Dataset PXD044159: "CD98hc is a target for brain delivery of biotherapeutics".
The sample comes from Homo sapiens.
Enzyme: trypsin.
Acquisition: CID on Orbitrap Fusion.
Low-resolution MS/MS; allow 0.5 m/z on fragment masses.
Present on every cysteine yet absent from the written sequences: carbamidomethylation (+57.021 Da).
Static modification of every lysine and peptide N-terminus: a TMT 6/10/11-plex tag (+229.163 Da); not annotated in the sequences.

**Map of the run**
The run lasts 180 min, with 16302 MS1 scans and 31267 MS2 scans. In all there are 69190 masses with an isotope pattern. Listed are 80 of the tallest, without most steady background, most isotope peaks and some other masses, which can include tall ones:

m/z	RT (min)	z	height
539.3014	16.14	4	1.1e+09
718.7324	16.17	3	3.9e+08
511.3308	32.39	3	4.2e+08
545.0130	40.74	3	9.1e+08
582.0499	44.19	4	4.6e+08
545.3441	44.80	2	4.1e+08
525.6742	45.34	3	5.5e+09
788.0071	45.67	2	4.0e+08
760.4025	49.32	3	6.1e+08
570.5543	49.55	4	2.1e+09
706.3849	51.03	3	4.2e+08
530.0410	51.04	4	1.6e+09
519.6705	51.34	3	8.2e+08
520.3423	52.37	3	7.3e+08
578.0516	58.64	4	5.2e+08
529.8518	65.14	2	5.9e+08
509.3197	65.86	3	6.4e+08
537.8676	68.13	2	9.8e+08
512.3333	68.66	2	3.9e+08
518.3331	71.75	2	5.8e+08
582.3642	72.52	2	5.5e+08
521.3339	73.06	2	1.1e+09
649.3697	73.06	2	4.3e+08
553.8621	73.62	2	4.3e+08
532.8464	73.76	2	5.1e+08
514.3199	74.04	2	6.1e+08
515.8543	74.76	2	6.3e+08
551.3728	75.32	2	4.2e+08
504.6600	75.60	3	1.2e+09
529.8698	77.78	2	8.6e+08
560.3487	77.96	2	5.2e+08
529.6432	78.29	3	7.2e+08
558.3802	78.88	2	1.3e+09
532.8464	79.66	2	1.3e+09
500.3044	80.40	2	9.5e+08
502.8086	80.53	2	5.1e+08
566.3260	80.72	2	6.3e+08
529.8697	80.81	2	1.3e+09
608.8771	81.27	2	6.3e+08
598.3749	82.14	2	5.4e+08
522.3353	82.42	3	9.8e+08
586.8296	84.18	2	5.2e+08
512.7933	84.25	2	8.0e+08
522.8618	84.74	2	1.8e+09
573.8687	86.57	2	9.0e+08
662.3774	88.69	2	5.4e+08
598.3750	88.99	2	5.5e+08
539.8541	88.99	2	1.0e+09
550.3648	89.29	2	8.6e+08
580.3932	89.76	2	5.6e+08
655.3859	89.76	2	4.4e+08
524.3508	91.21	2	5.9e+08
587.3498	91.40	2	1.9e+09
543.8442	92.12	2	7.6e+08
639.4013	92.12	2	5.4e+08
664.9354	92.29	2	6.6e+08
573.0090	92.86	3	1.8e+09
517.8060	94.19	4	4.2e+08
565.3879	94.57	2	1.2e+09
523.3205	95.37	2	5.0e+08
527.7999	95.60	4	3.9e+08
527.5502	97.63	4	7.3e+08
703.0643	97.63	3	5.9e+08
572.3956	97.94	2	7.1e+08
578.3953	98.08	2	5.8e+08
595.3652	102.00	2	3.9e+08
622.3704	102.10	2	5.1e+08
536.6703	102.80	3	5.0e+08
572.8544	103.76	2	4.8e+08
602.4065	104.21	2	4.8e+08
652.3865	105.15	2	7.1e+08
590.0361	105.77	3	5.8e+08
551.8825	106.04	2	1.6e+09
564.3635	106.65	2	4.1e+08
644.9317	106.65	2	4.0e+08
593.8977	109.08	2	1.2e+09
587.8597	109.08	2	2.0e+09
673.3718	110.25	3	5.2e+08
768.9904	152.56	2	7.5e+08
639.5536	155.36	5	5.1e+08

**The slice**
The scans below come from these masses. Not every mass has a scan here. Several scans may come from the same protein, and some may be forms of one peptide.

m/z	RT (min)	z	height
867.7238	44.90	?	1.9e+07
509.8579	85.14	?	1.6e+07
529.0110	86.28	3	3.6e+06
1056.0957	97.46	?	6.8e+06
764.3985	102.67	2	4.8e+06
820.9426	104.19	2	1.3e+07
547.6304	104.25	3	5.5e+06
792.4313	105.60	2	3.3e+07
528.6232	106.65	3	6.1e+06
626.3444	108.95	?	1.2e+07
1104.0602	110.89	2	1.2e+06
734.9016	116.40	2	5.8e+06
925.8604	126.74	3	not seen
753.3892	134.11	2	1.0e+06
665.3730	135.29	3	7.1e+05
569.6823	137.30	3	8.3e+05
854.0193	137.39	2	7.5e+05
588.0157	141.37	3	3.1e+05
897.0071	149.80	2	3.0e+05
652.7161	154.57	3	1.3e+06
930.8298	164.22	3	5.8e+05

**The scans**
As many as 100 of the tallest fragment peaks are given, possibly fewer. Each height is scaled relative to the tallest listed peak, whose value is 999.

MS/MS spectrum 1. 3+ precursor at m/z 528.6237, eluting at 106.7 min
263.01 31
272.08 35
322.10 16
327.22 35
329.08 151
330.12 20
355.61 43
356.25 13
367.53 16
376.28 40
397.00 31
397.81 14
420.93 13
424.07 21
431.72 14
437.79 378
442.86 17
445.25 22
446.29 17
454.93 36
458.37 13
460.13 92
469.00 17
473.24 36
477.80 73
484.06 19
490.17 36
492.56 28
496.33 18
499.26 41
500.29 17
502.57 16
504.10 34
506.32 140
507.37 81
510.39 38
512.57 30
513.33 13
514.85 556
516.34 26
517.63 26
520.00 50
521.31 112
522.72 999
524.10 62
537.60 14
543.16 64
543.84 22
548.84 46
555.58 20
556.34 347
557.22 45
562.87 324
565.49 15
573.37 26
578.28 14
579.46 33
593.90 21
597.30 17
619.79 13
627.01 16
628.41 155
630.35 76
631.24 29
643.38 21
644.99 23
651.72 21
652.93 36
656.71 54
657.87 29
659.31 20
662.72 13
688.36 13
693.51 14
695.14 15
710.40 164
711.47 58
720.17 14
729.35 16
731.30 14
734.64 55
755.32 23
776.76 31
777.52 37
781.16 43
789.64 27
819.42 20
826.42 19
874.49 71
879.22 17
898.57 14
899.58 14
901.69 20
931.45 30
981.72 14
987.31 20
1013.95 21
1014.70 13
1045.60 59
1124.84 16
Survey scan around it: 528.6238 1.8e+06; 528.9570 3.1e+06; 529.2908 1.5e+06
What each peak is: y2 (272.08), y3 or b1 (329.08), y8(2+) (437.79), y4 (460.13), b3 (499.26), b3 13C (500.29), b9(2+) (506.32), y10(2+) (514.85), precursor-H2O(3+) (522.72), b4 (556.34), b4 13C (557.22), b10(2+) (562.87), y5 (573.37), y13(2+) or b11(2+) (628.41), y6 (630.35), y6 13C (631.24), b6 (710.40), b6 13C (711.47), y8 (874.49), y9 (931.45)
Matches:
#1 VGLGPGPM(+15.99)GLMGPR (90%)
#2 VGLGPGP(+15.99)MGLMGPR (10%)
From: Collagen alpha-2(I) chain (COL1A2, P08123)

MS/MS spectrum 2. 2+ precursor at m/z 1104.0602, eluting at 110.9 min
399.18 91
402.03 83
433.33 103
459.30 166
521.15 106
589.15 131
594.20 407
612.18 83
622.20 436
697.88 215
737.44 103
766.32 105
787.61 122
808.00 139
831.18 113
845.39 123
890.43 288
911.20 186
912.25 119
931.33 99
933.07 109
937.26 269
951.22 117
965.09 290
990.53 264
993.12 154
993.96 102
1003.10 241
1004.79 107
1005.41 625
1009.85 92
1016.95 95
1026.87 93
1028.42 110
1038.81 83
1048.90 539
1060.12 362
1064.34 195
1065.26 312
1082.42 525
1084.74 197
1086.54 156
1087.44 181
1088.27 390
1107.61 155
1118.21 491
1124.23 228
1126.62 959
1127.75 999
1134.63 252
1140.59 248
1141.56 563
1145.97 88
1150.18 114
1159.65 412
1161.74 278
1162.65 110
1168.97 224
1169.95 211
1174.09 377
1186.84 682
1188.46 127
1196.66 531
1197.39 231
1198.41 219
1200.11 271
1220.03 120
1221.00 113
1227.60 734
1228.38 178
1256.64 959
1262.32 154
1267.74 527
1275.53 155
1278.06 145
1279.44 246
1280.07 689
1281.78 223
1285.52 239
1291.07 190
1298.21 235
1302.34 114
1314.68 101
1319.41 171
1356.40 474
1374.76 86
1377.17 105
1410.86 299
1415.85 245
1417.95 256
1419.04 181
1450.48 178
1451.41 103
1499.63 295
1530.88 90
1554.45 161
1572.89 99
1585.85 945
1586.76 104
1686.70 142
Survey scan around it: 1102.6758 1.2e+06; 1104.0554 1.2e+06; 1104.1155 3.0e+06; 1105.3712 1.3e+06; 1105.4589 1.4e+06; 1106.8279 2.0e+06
What each peak is: b3 (459.30), b4 (622.20), b9 (1159.65), y9 (1161.74), y9 13C (1162.65), y10 (1275.53), y11 (1374.76), b11 (1410.86), y13 (1585.85), y13 13C (1586.76)
Matches:
#1 TAGYPNVNIHNFTTSWR (90%)
From: Spectrin beta chain, non-erythrocytic 1 (SPTBN1, Q01082)

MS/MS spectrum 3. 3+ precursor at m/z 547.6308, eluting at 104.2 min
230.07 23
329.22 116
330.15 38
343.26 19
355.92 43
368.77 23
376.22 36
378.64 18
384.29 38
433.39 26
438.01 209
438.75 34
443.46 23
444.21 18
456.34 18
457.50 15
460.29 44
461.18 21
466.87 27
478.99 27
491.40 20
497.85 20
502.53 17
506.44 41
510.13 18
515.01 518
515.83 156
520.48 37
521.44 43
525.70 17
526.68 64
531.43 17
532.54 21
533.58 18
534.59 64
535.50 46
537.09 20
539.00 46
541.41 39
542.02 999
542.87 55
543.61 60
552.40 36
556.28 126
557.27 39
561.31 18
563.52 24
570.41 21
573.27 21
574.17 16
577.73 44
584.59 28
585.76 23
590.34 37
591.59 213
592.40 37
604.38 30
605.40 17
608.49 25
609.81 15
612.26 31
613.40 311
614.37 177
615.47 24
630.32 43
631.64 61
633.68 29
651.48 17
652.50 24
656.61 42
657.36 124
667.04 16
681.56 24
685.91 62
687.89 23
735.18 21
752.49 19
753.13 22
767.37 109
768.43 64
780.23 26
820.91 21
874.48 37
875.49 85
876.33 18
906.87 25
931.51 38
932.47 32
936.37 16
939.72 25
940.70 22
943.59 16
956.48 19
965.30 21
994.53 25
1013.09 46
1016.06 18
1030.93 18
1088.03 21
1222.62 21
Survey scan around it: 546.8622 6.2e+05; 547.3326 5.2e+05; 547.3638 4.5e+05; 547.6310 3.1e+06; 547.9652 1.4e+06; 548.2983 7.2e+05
Compared with scan 1, this peptide measures about 57.02 Da heavier. The peaks in common include that scan's y4, y5, y6, y8, y8(2+), y9 and y10(2+). Shifted by that mass, divided by the ion's charge: that scan's b4 to 613.40 (b5 here), b6 to 767.37 (b7 here), b10(2+) to 591.59 (b11(2+) here), y2 to 329.22 (y3 here).
What each peak is: y3 (329.22), y8(2+) (438.01), y4 (460.29), y10(2+) (515.01), precursor-H2O(3+) (542.02), b4 or y5-NH3 (556.28), y5 (573.27), b11(2+) (591.59), b5 (613.40), y6 (630.32), b7 (767.37), b7 13C (768.43), y8 (874.48), y9 (931.51)
Matches:
#1 GVGLGPGPM(+15.99)GLMGPR (99%)
From: Collagen alpha-2(I) chain (COL1A2, P08123)

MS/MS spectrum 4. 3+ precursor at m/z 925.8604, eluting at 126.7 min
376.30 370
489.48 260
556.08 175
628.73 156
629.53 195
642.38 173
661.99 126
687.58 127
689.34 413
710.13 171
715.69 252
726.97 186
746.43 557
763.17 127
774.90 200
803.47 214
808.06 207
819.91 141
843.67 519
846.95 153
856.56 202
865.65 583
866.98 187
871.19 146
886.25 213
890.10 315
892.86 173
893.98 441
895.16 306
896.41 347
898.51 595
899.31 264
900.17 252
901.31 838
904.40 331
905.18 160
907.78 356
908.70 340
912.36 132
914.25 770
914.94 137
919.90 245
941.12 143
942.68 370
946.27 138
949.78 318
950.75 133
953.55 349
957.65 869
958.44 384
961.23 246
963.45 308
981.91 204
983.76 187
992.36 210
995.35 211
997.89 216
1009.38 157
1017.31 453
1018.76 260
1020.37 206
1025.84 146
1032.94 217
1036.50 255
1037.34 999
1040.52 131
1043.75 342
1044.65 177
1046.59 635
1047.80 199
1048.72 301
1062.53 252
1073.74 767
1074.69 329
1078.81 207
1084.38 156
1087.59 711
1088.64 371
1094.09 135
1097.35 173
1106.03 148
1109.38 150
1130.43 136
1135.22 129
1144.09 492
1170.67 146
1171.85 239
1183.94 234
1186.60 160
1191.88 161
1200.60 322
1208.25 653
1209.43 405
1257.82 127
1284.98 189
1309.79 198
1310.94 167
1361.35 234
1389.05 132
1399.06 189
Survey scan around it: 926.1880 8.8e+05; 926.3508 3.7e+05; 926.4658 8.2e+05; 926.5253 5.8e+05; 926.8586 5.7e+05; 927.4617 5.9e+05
What each peak is: y1 (376.30), y2 (489.48), b4 (642.38), b11(2+) (689.34), y4 (715.69), b12(2+) (746.43), y5 (843.67), y13(2+) (865.65), b14(2+) (866.98), precursor-H2O(3+) (919.90), y6 (942.68), y16(2+) (1017.31), y7 (1043.75), y7 13C (1044.65), b8 (1046.59), b18(2+) (1087.59), b19(2+) (1144.09), y8 (1171.85), b20(2+) (1200.60), y20(2+) (1208.25), y9 (1284.98), y10 (1399.06)
Matches:
#1 MPLATSTDHGHNLQTVQLLIK (99%)
From: Spectrin beta chain, non-erythrocytic 1 (SPTBN1, Q01082)

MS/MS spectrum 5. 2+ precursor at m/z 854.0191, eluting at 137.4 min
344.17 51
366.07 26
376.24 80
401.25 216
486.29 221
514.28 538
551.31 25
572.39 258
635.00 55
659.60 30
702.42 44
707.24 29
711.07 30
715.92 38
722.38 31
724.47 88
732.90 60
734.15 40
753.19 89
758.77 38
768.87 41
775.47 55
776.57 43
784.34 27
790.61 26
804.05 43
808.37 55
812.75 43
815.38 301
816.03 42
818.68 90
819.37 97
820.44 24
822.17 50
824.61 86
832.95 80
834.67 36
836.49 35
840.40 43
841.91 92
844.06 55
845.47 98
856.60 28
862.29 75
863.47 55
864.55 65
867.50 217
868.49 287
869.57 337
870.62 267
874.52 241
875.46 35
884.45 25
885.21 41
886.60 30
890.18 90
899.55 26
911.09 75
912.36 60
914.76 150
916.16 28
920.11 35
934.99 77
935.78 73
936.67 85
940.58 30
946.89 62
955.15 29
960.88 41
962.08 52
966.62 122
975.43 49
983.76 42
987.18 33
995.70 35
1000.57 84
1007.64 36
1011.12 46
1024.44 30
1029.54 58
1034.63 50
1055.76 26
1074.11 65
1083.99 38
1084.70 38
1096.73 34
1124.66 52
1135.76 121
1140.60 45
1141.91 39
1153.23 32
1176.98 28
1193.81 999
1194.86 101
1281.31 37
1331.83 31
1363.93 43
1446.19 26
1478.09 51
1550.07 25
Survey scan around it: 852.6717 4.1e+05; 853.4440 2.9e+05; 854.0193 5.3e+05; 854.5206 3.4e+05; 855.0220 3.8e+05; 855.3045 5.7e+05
What each peak is: b1 (344.17), y1 (376.24), b2 (401.25), a3 (486.29), b3 (514.28), y3 (572.39), b5 (724.47), a6 (824.61), y6-NH3 (966.62), y7 (1096.73), b8 (1135.76), y8 (1193.81), y8 13C (1194.86), b10 (1331.83), y10 (1363.93)
Matches:
#1 NGIPIQPWPVK (99%)
From: 2'-5'-oligoadenylate synthase 3 (OAS3, Q9Y6K5)

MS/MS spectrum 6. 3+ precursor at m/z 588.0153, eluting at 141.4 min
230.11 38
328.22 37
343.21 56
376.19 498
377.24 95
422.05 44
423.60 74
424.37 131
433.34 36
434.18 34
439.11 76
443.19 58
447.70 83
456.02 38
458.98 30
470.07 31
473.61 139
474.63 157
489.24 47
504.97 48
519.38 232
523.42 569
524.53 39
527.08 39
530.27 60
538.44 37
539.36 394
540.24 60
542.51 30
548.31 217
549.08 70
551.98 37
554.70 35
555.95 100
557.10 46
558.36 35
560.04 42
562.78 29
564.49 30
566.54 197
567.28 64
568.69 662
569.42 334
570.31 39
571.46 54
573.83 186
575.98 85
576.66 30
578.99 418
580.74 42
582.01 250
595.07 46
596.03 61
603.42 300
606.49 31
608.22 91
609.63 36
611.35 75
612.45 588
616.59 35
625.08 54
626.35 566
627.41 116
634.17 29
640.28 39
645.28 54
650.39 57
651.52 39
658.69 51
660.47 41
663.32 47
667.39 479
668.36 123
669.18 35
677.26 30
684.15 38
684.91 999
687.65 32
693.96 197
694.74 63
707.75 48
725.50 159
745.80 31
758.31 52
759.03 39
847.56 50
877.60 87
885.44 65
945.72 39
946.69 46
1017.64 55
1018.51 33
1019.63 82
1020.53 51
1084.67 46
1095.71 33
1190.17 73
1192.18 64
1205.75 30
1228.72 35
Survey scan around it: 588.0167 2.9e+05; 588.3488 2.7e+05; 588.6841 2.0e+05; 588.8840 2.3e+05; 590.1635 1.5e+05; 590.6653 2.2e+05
What each peak is: b1 (343.21), y1 (376.19), y1 13C (377.24), b7(2+) (519.38), y2 (539.36), y2 13C (540.24), y7(2+) (548.31), b8(2+) (568.69), precursor-H2O(3+) (582.01), b9-H2O(2+) (603.42), y3-H2O (608.22), b9(2+) (612.45), y3 (626.35), y3 13C (627.41), b4 (667.39), b4 13C (668.36), b10-H2O(2+) (684.91), b10(2+) (693.96), y4 (725.50), b6 (877.60), y5 (885.44), b7-H2O (1019.63), b7-H2O 13C (1020.53), y7 (1095.71)
Matches:
#1 IPQVPLCVSYK (99%)
From: Bridge-like lipid transfer protein family member 2 (BLTP2, Q14667)

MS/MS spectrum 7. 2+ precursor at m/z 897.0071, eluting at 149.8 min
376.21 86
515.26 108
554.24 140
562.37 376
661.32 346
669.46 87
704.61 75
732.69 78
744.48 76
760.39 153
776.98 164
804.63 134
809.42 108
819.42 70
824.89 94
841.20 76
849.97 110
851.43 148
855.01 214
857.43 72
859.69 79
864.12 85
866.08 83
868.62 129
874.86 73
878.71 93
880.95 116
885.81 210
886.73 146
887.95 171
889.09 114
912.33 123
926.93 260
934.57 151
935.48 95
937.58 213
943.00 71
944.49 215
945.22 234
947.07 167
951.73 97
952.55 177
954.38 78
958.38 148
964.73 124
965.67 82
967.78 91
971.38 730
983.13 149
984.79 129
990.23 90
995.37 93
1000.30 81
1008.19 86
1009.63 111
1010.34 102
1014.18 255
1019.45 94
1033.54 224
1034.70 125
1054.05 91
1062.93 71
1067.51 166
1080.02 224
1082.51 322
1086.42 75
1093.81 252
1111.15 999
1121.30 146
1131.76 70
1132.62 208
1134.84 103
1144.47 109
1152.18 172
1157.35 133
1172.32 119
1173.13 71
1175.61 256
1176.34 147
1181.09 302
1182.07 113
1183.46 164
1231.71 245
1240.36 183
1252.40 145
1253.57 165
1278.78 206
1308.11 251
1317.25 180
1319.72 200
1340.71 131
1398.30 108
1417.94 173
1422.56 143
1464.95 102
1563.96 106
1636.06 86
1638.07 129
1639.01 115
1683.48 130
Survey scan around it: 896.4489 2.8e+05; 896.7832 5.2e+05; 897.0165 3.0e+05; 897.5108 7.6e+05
What each peak is: y1 (376.21), b3 (515.26), y2 (562.37), y3 (661.32), y9(2+) (704.61), y4 (760.39), b5 (809.42), precursor-H2O(2+) (887.95), b7 (1033.54), b7 13C (1034.70), y7 (1131.76), b8 (1132.62), b9 (1231.71), y8 (1278.78)
Matches:
#1 VGEFFSHVVWK (99%)
From: Phosphatidylinositol-3-phosphatase SAC1 (SACM1L, Q9NTJ5)

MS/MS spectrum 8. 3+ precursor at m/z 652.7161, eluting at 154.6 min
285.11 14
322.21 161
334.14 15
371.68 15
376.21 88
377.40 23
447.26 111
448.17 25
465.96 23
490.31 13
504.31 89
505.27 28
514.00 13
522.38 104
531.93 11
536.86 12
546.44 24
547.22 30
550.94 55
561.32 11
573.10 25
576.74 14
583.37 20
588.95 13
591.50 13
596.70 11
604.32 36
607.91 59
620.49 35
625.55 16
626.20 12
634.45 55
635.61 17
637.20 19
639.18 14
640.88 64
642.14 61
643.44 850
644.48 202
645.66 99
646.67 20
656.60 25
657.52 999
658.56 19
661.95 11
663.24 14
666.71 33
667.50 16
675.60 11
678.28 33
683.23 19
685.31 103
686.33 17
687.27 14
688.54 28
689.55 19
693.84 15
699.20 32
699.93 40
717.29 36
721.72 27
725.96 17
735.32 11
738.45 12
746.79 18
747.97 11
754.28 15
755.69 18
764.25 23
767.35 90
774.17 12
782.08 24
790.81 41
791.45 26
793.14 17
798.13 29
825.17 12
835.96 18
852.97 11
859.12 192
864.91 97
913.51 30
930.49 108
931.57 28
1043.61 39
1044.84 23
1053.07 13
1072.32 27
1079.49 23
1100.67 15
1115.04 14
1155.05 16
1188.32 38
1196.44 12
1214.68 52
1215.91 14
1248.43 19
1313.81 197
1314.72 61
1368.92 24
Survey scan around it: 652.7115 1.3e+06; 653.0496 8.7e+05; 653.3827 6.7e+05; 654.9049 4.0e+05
What each peak is: y4(2+) (322.21), y1 (376.21), y1 13C (377.40), y2 (447.26), y2 13C (448.17), b6(2+) (522.38), y3 (546.44), b7(2+) (550.94), b3 (604.32), b8(2+) (607.91), y4 (643.44), y4 13C (644.48), b9(2+) (657.52), b4 (767.35), b5 (930.49), b5 13C (931.57), b6 (1043.61), b8 (1214.68), b9 (1313.81), b9 13C (1314.72)
Matches:
#1 FQVYYLGNVPVAK (99%)
From: Amyloid beta precursor protein binding family B member 1 (APBB1, O00213)

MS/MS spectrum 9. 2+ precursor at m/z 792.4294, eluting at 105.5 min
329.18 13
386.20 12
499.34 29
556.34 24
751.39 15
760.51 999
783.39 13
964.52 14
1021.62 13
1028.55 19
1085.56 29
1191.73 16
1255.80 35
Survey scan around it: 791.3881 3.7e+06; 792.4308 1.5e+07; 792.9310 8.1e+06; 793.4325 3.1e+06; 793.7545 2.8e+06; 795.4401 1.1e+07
What each peak is: b2 (386.20), b3 (499.34), y11 (1085.56)
Matches:
#1 VGLGP(+15.99)GPMGLMGPR (55%)
#2 VGLGPGPMGLM(+15.99)GPR (10%)
#3 VGLGPGPM(+15.99)GLMGPR (10%)
From: Collagen alpha-2(I) chain (COL1A2, P08123), if the peptide is right

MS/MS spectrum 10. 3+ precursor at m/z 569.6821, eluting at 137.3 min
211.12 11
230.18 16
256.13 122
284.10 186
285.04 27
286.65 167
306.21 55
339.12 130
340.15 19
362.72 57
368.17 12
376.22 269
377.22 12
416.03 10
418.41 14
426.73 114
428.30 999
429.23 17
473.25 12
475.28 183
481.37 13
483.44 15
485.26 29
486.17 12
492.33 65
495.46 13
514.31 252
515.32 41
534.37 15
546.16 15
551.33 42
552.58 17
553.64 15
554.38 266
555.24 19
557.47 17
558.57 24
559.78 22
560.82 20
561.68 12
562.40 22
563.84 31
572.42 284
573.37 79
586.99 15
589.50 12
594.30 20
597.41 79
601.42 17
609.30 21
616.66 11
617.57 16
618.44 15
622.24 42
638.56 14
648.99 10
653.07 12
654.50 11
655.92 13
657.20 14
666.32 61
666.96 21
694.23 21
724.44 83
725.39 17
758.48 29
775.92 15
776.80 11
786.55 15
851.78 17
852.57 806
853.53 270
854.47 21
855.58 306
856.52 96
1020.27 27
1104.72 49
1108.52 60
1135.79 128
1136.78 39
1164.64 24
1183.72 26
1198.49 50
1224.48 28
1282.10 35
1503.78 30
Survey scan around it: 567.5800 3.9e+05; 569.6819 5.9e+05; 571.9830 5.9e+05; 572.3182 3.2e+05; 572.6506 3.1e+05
Same neutral mass as scan 5, in a different charge state and at about the same time. Recurring here: scan 5's b3, b5, b8, y1 and y3.
What each peak is: y3(2+) (286.65), b4(2+) (306.21), b5(2+) (362.72), y1 (376.22), y1 13C (377.22), b6(2+) (426.73), y5(2+) (428.30), y2 or b7(2+) (475.28), y6(2+) (492.33), b3 (514.31), b3 13C (515.32), y3-H2O (554.38), y3-H2O 13C (555.24), precursor-H2O(3+) (563.84), y3 (572.42), y3 13C (573.37), b4-NH3 (594.30), y8(2+) (597.41), b10(2+) (666.32), b5 (724.44), b5 13C (725.39), y4 (758.48), b6 (852.57), b6 13C (853.53), y5 (855.58), y5 13C (856.52), b8 (1135.79), b8 13C (1136.78)
Matches:
#1 NGIPIQPWPVK (99%)
From: 2'-5'-oligoadenylate synthase 3 (OAS3, Q9Y6K5)

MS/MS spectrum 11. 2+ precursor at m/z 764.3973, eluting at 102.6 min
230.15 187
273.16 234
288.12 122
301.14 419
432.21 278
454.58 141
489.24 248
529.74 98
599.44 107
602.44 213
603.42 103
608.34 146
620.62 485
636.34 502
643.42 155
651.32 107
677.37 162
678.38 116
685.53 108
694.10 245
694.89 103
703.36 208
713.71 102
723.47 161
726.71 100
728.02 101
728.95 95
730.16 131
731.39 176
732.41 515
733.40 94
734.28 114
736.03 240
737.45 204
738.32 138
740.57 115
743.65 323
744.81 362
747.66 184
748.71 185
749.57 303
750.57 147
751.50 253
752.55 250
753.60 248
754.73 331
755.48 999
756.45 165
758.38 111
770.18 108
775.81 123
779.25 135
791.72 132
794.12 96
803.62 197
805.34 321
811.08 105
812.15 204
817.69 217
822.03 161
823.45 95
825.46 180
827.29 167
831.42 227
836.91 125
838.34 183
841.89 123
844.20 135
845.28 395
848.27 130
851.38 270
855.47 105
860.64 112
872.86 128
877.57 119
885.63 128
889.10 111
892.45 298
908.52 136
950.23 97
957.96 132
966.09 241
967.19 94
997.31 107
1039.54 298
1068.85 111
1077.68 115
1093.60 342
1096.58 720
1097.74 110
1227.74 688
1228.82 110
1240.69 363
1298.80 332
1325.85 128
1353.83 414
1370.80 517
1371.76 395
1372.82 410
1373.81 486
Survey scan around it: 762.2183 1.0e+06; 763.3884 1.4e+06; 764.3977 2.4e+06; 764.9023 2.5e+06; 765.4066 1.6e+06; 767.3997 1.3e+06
What each peak is: a1 (273.16), y2 (288.12), b1 (301.14), b2 (432.21), b3 (489.24), y5-H2O (602.44), y5-H2O 13C (603.42), a4 (608.34), y5 (620.62), b4 (636.34), y6 (677.37), b5 (723.47), precursor-H2O(2+) (755.48), y7 (805.34), b6 (851.38), y8 (892.45), b7 (908.52), y9 (1039.54), b9 (1093.60), y10 (1096.58), y10 13C (1097.74), y11 (1227.74), y11 13C (1228.82), b10 (1240.69), b11 (1353.83)
Matches:
#1 AMGFSQGGQFLR (99%)
From: Palmitoyl-protein thioesterase 1 (PPT1, P50897)

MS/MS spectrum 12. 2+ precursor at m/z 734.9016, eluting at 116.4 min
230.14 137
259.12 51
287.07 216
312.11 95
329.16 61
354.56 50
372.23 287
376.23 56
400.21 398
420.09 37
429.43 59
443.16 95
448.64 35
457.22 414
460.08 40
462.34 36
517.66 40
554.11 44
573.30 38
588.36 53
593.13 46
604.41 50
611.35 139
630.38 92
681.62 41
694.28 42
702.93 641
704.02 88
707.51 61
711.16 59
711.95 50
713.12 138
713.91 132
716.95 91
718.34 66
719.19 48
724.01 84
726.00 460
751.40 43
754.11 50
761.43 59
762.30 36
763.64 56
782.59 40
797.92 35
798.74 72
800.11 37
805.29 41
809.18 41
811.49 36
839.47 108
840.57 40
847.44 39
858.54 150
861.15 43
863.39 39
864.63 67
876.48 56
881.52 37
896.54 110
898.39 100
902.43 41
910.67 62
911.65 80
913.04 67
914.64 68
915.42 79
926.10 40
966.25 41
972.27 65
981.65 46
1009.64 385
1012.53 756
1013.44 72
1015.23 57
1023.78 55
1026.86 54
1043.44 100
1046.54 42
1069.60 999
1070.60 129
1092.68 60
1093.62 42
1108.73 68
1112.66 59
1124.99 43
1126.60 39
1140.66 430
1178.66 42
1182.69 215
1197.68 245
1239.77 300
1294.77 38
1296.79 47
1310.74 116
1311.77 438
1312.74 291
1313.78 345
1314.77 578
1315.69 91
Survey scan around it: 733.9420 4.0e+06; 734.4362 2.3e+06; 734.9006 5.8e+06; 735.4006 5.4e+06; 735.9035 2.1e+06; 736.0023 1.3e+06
Relative to scan 3, this peptide measures about 172.08 Da lighter. The peaks in common include scan 3's y3, y5 and y6.
What each peak is: y3-NH3 (312.11), y3 (329.16), a2 (372.23), b2 (400.21), a3 (429.43), y4-NH3 (443.16), b3 (457.22), y5 (573.30), b5 (611.35), y6 (630.38), precursor-H2O(2+) (726.00), y7 (761.43), y7 13C (762.30), a7 (811.49), b7 (839.47), b7 13C (840.57), y8 (858.54), b8 (896.54), y9-NH3 (898.39), y9 (915.42), a9 (981.65), b9 (1009.64), y10 (1012.53), y10 13C (1013.44), y11 (1069.60), y11 13C (1070.60), a10 (1112.66), b10 (1140.66), y12 (1182.69), b11 (1197.68), b12 (1294.77)
Matches:
#1 GLGPGPMGLMGPR (99%)
From: Collagen alpha-2(I) chain (COL1A2, P08123)

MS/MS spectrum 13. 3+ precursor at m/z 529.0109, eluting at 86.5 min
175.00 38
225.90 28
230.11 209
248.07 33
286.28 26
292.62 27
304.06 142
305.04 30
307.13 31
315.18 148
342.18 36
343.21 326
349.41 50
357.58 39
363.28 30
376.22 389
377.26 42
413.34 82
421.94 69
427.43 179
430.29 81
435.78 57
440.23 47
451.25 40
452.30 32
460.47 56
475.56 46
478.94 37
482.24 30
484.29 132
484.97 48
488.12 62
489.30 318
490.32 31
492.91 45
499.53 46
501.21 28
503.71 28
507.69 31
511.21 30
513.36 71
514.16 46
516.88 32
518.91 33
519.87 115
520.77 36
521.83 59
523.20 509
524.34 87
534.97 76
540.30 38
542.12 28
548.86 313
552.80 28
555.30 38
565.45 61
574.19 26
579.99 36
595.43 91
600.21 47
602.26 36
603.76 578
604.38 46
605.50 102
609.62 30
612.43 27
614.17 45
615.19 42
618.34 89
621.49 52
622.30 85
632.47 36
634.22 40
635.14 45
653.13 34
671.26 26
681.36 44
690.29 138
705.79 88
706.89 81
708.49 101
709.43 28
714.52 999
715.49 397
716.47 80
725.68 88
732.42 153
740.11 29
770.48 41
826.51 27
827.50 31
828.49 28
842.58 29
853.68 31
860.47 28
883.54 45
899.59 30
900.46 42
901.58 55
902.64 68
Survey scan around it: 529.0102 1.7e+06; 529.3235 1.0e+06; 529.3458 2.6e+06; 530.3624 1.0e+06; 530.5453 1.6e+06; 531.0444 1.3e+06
What each peak is: y1 (376.22), y1 13C (377.26), b5(2+) (427.43), b6(2+) (484.29), y2 (489.30), y2 13C (490.32), precursor-H2O(3+) (523.20), b7(2+) (548.86), b3-NH3 (595.43), b8(2+) (605.50), b3 (612.43), y3 (618.34), b4-NH3 (708.49), b4-NH3 13C (709.43), y4 (732.42), y5 (860.47)
Matches:
#1 RLLLQNELK (98%)
From: Rho-associated protein kinase 1 (ROCK1, Q13464)

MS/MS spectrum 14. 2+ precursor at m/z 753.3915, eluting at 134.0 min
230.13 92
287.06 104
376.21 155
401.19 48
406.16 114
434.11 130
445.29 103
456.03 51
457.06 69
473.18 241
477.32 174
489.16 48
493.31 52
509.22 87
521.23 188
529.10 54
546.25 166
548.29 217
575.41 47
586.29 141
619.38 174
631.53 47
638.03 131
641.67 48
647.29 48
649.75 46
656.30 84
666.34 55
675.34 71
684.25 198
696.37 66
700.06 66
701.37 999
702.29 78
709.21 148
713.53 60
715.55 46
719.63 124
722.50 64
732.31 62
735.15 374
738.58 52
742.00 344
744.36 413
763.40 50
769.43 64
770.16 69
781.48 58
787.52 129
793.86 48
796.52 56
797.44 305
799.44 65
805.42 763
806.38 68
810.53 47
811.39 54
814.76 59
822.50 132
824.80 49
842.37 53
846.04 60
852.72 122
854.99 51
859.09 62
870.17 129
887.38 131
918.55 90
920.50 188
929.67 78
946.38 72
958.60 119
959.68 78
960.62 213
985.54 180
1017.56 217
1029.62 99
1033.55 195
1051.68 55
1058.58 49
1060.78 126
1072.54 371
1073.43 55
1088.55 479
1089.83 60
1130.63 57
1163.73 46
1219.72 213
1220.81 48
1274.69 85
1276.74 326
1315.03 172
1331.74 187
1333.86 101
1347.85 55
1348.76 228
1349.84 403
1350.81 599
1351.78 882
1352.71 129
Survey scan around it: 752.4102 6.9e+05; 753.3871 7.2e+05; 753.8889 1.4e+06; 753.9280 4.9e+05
What each peak is: y3-NH3 (401.19), a2 (406.16), y4 (489.16), b3 (521.23), y5 (546.25), a4 (656.30), b4-H2O (666.34), b4 (684.25), precursor-H2O(2+) (744.36), a5 (769.43), b5 (797.44), y7-NH3 (805.42), y7-NH3 13C (806.38), y7 (822.50), b6 (960.62), y8 (985.54), b7 (1017.56), y9 (1072.54), y9 13C (1073.43), b8 (1088.55), y10 (1219.72), y10 13C (1220.81), b9 (1274.69), b10 (1331.74)
Matches:
#1 GFSYLYGAWGR (99%)
From: Olfactomedin-4 (OLFM4, Q6UX06)

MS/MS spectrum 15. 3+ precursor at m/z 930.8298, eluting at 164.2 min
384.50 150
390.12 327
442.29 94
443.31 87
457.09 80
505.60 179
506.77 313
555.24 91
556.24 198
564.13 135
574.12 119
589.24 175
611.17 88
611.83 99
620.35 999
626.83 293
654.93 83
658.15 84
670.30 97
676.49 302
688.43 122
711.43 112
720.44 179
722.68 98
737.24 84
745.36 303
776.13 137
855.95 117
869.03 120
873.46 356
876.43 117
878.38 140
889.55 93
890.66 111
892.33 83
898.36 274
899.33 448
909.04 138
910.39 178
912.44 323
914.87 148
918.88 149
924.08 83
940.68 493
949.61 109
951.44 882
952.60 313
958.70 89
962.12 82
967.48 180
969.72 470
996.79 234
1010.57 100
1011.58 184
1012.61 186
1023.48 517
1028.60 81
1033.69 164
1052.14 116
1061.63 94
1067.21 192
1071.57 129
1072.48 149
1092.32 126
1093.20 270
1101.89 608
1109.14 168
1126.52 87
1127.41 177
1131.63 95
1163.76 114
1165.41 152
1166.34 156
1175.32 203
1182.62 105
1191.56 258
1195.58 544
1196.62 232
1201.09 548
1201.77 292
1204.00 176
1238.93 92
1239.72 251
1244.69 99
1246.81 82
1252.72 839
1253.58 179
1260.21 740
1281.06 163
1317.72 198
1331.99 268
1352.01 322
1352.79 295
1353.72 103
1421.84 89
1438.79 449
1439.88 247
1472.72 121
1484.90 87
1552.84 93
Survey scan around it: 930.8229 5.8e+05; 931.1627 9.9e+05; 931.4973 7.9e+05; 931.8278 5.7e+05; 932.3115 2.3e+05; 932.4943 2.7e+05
What each peak is: b1 (390.12), y4 (442.29), b3-H2O (556.24), b3 (574.12), y5 (589.24), y12(2+) (626.83), y13(2+) (676.49), y6 (688.43), y7 (745.36), y8 (873.46), b6 (899.33), y9 (1010.57), b17(2+) (1023.48), b19(2+) (1101.89), y21(2+) (1109.14), b8 (1126.52), b20(2+) (1175.32), y11 (1195.58), y11 13C (1196.62), y23(2+) (1201.09), b9 (1239.72), y12 (1252.72), y12 13C (1253.58), b22(2+) (1260.21), y14 (1438.79)
Matches:
#1 CPSPPMINLISVGGQHQGVFGLPR (99%)
From: Palmitoyl-protein thioesterase 1 (PPT1, P50897)

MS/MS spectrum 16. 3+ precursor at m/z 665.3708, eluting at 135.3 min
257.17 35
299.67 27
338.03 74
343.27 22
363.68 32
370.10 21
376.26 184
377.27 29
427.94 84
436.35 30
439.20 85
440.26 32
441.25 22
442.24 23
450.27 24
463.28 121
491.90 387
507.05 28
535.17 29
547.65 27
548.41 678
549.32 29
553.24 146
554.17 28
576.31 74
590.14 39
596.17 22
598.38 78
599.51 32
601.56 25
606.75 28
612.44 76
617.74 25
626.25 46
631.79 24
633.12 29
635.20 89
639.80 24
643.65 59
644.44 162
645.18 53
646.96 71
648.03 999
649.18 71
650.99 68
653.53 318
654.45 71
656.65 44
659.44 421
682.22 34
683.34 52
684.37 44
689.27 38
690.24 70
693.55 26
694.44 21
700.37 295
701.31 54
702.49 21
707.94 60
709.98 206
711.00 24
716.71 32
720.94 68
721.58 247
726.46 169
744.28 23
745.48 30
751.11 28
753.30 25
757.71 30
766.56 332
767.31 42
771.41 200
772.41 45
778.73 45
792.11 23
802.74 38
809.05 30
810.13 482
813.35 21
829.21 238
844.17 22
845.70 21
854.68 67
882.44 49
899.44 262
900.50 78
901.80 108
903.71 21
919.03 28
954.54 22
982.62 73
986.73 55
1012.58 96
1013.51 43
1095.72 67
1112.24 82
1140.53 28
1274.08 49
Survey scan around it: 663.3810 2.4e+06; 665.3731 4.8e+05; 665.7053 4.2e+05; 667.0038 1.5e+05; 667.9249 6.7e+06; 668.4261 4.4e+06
What each peak is: b1 (343.27), b6(2+) (427.94), y3 (439.20), y3 13C (440.26), b2 (442.24), y7(2+) (450.27), b7(2+) (491.90), b8(2+) (548.41), y4 (553.24), y4 13C (554.17), b4 (598.38), b4 13C (599.51), y10(2+) (635.20), b10(2+) (648.03), precursor-H2O(3+) (659.44), y5-NH3 (683.34), y5 (700.37), y5 13C (701.31), b11(2+) (721.58), b5 (726.46), y6 (771.41), y6 13C (772.41), b13(2+) (829.21), y7 (899.44), y7 13C (900.50), b7 (982.62), y8 (1012.58), y8 13C (1013.51), b8 (1095.72), y9 (1140.53)
Matches:
#1 LVGVQQQLQAFNTYR (99%)
From: Spectrin beta chain, non-erythrocytic 1 (SPTBN1, Q01082)

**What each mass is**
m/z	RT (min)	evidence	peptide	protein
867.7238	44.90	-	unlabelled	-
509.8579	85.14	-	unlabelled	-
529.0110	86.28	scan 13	RLLLQNELK	ROCK1
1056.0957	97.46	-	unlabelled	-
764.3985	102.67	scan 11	AMGFSQGGQFLR	PPT1
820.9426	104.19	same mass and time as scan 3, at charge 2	GVGLGPGPM(+15.99)GLMGPR	COL1A2
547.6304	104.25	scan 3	GVGLGPGPM(+15.99)GLMGPR	COL1A2
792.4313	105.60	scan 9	VGLGP(+15.99)GPMGLMGPR (uncertain)	COL1A2, if the peptide is right
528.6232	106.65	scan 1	VGLGPGPM(+15.99)GLMGPR (site uncertain)	COL1A2
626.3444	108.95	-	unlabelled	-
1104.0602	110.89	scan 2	TAGYPNVNIHNFTTSWR	SPTBN1
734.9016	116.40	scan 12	GLGPGPMGLMGPR	COL1A2
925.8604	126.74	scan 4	MPLATSTDHGHNLQTVQLLIK	SPTBN1
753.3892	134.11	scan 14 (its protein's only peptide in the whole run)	GFSYLYGAWGR	OLFM4 (rests on one peptide)
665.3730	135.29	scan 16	LVGVQQQLQAFNTYR	SPTBN1
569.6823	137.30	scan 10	NGIPIQPWPVK	OAS3
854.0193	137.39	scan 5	NGIPIQPWPVK	OAS3
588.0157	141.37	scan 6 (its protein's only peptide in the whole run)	IPQVPLCVSYK	BLTP2 (rests on one peptide)
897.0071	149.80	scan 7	VGEFFSHVVWK	SACM1L
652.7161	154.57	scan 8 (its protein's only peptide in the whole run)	FQVYYLGNVPVAK	APBB1 (rests on one peptide)
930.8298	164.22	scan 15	CPSPPMINLISVGGQHQGVFGLPR	PPT1

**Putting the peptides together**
- Scans 1, 3 and 12: 3 peptides of Collagen alpha-2(I) chain (COL1A2, P08123). These scans cover residues 85-99 of its 1366 residues. Scan 9 may belong here too.
- Scans 2, 4 and 16: 3 peptides of Spectrin beta chain, non-erythrocytic 1 (SPTBN1, Q01082). These scans cover residues 187-203, 334-348 and 1505-1525 of its 2364 residues.
- Scans 11 and 15: 2 peptides of Palmitoyl-protein thioesterase 1 (PPT1, P50897). These scans cover residues 111-122 and 128-151 of its 306 residues.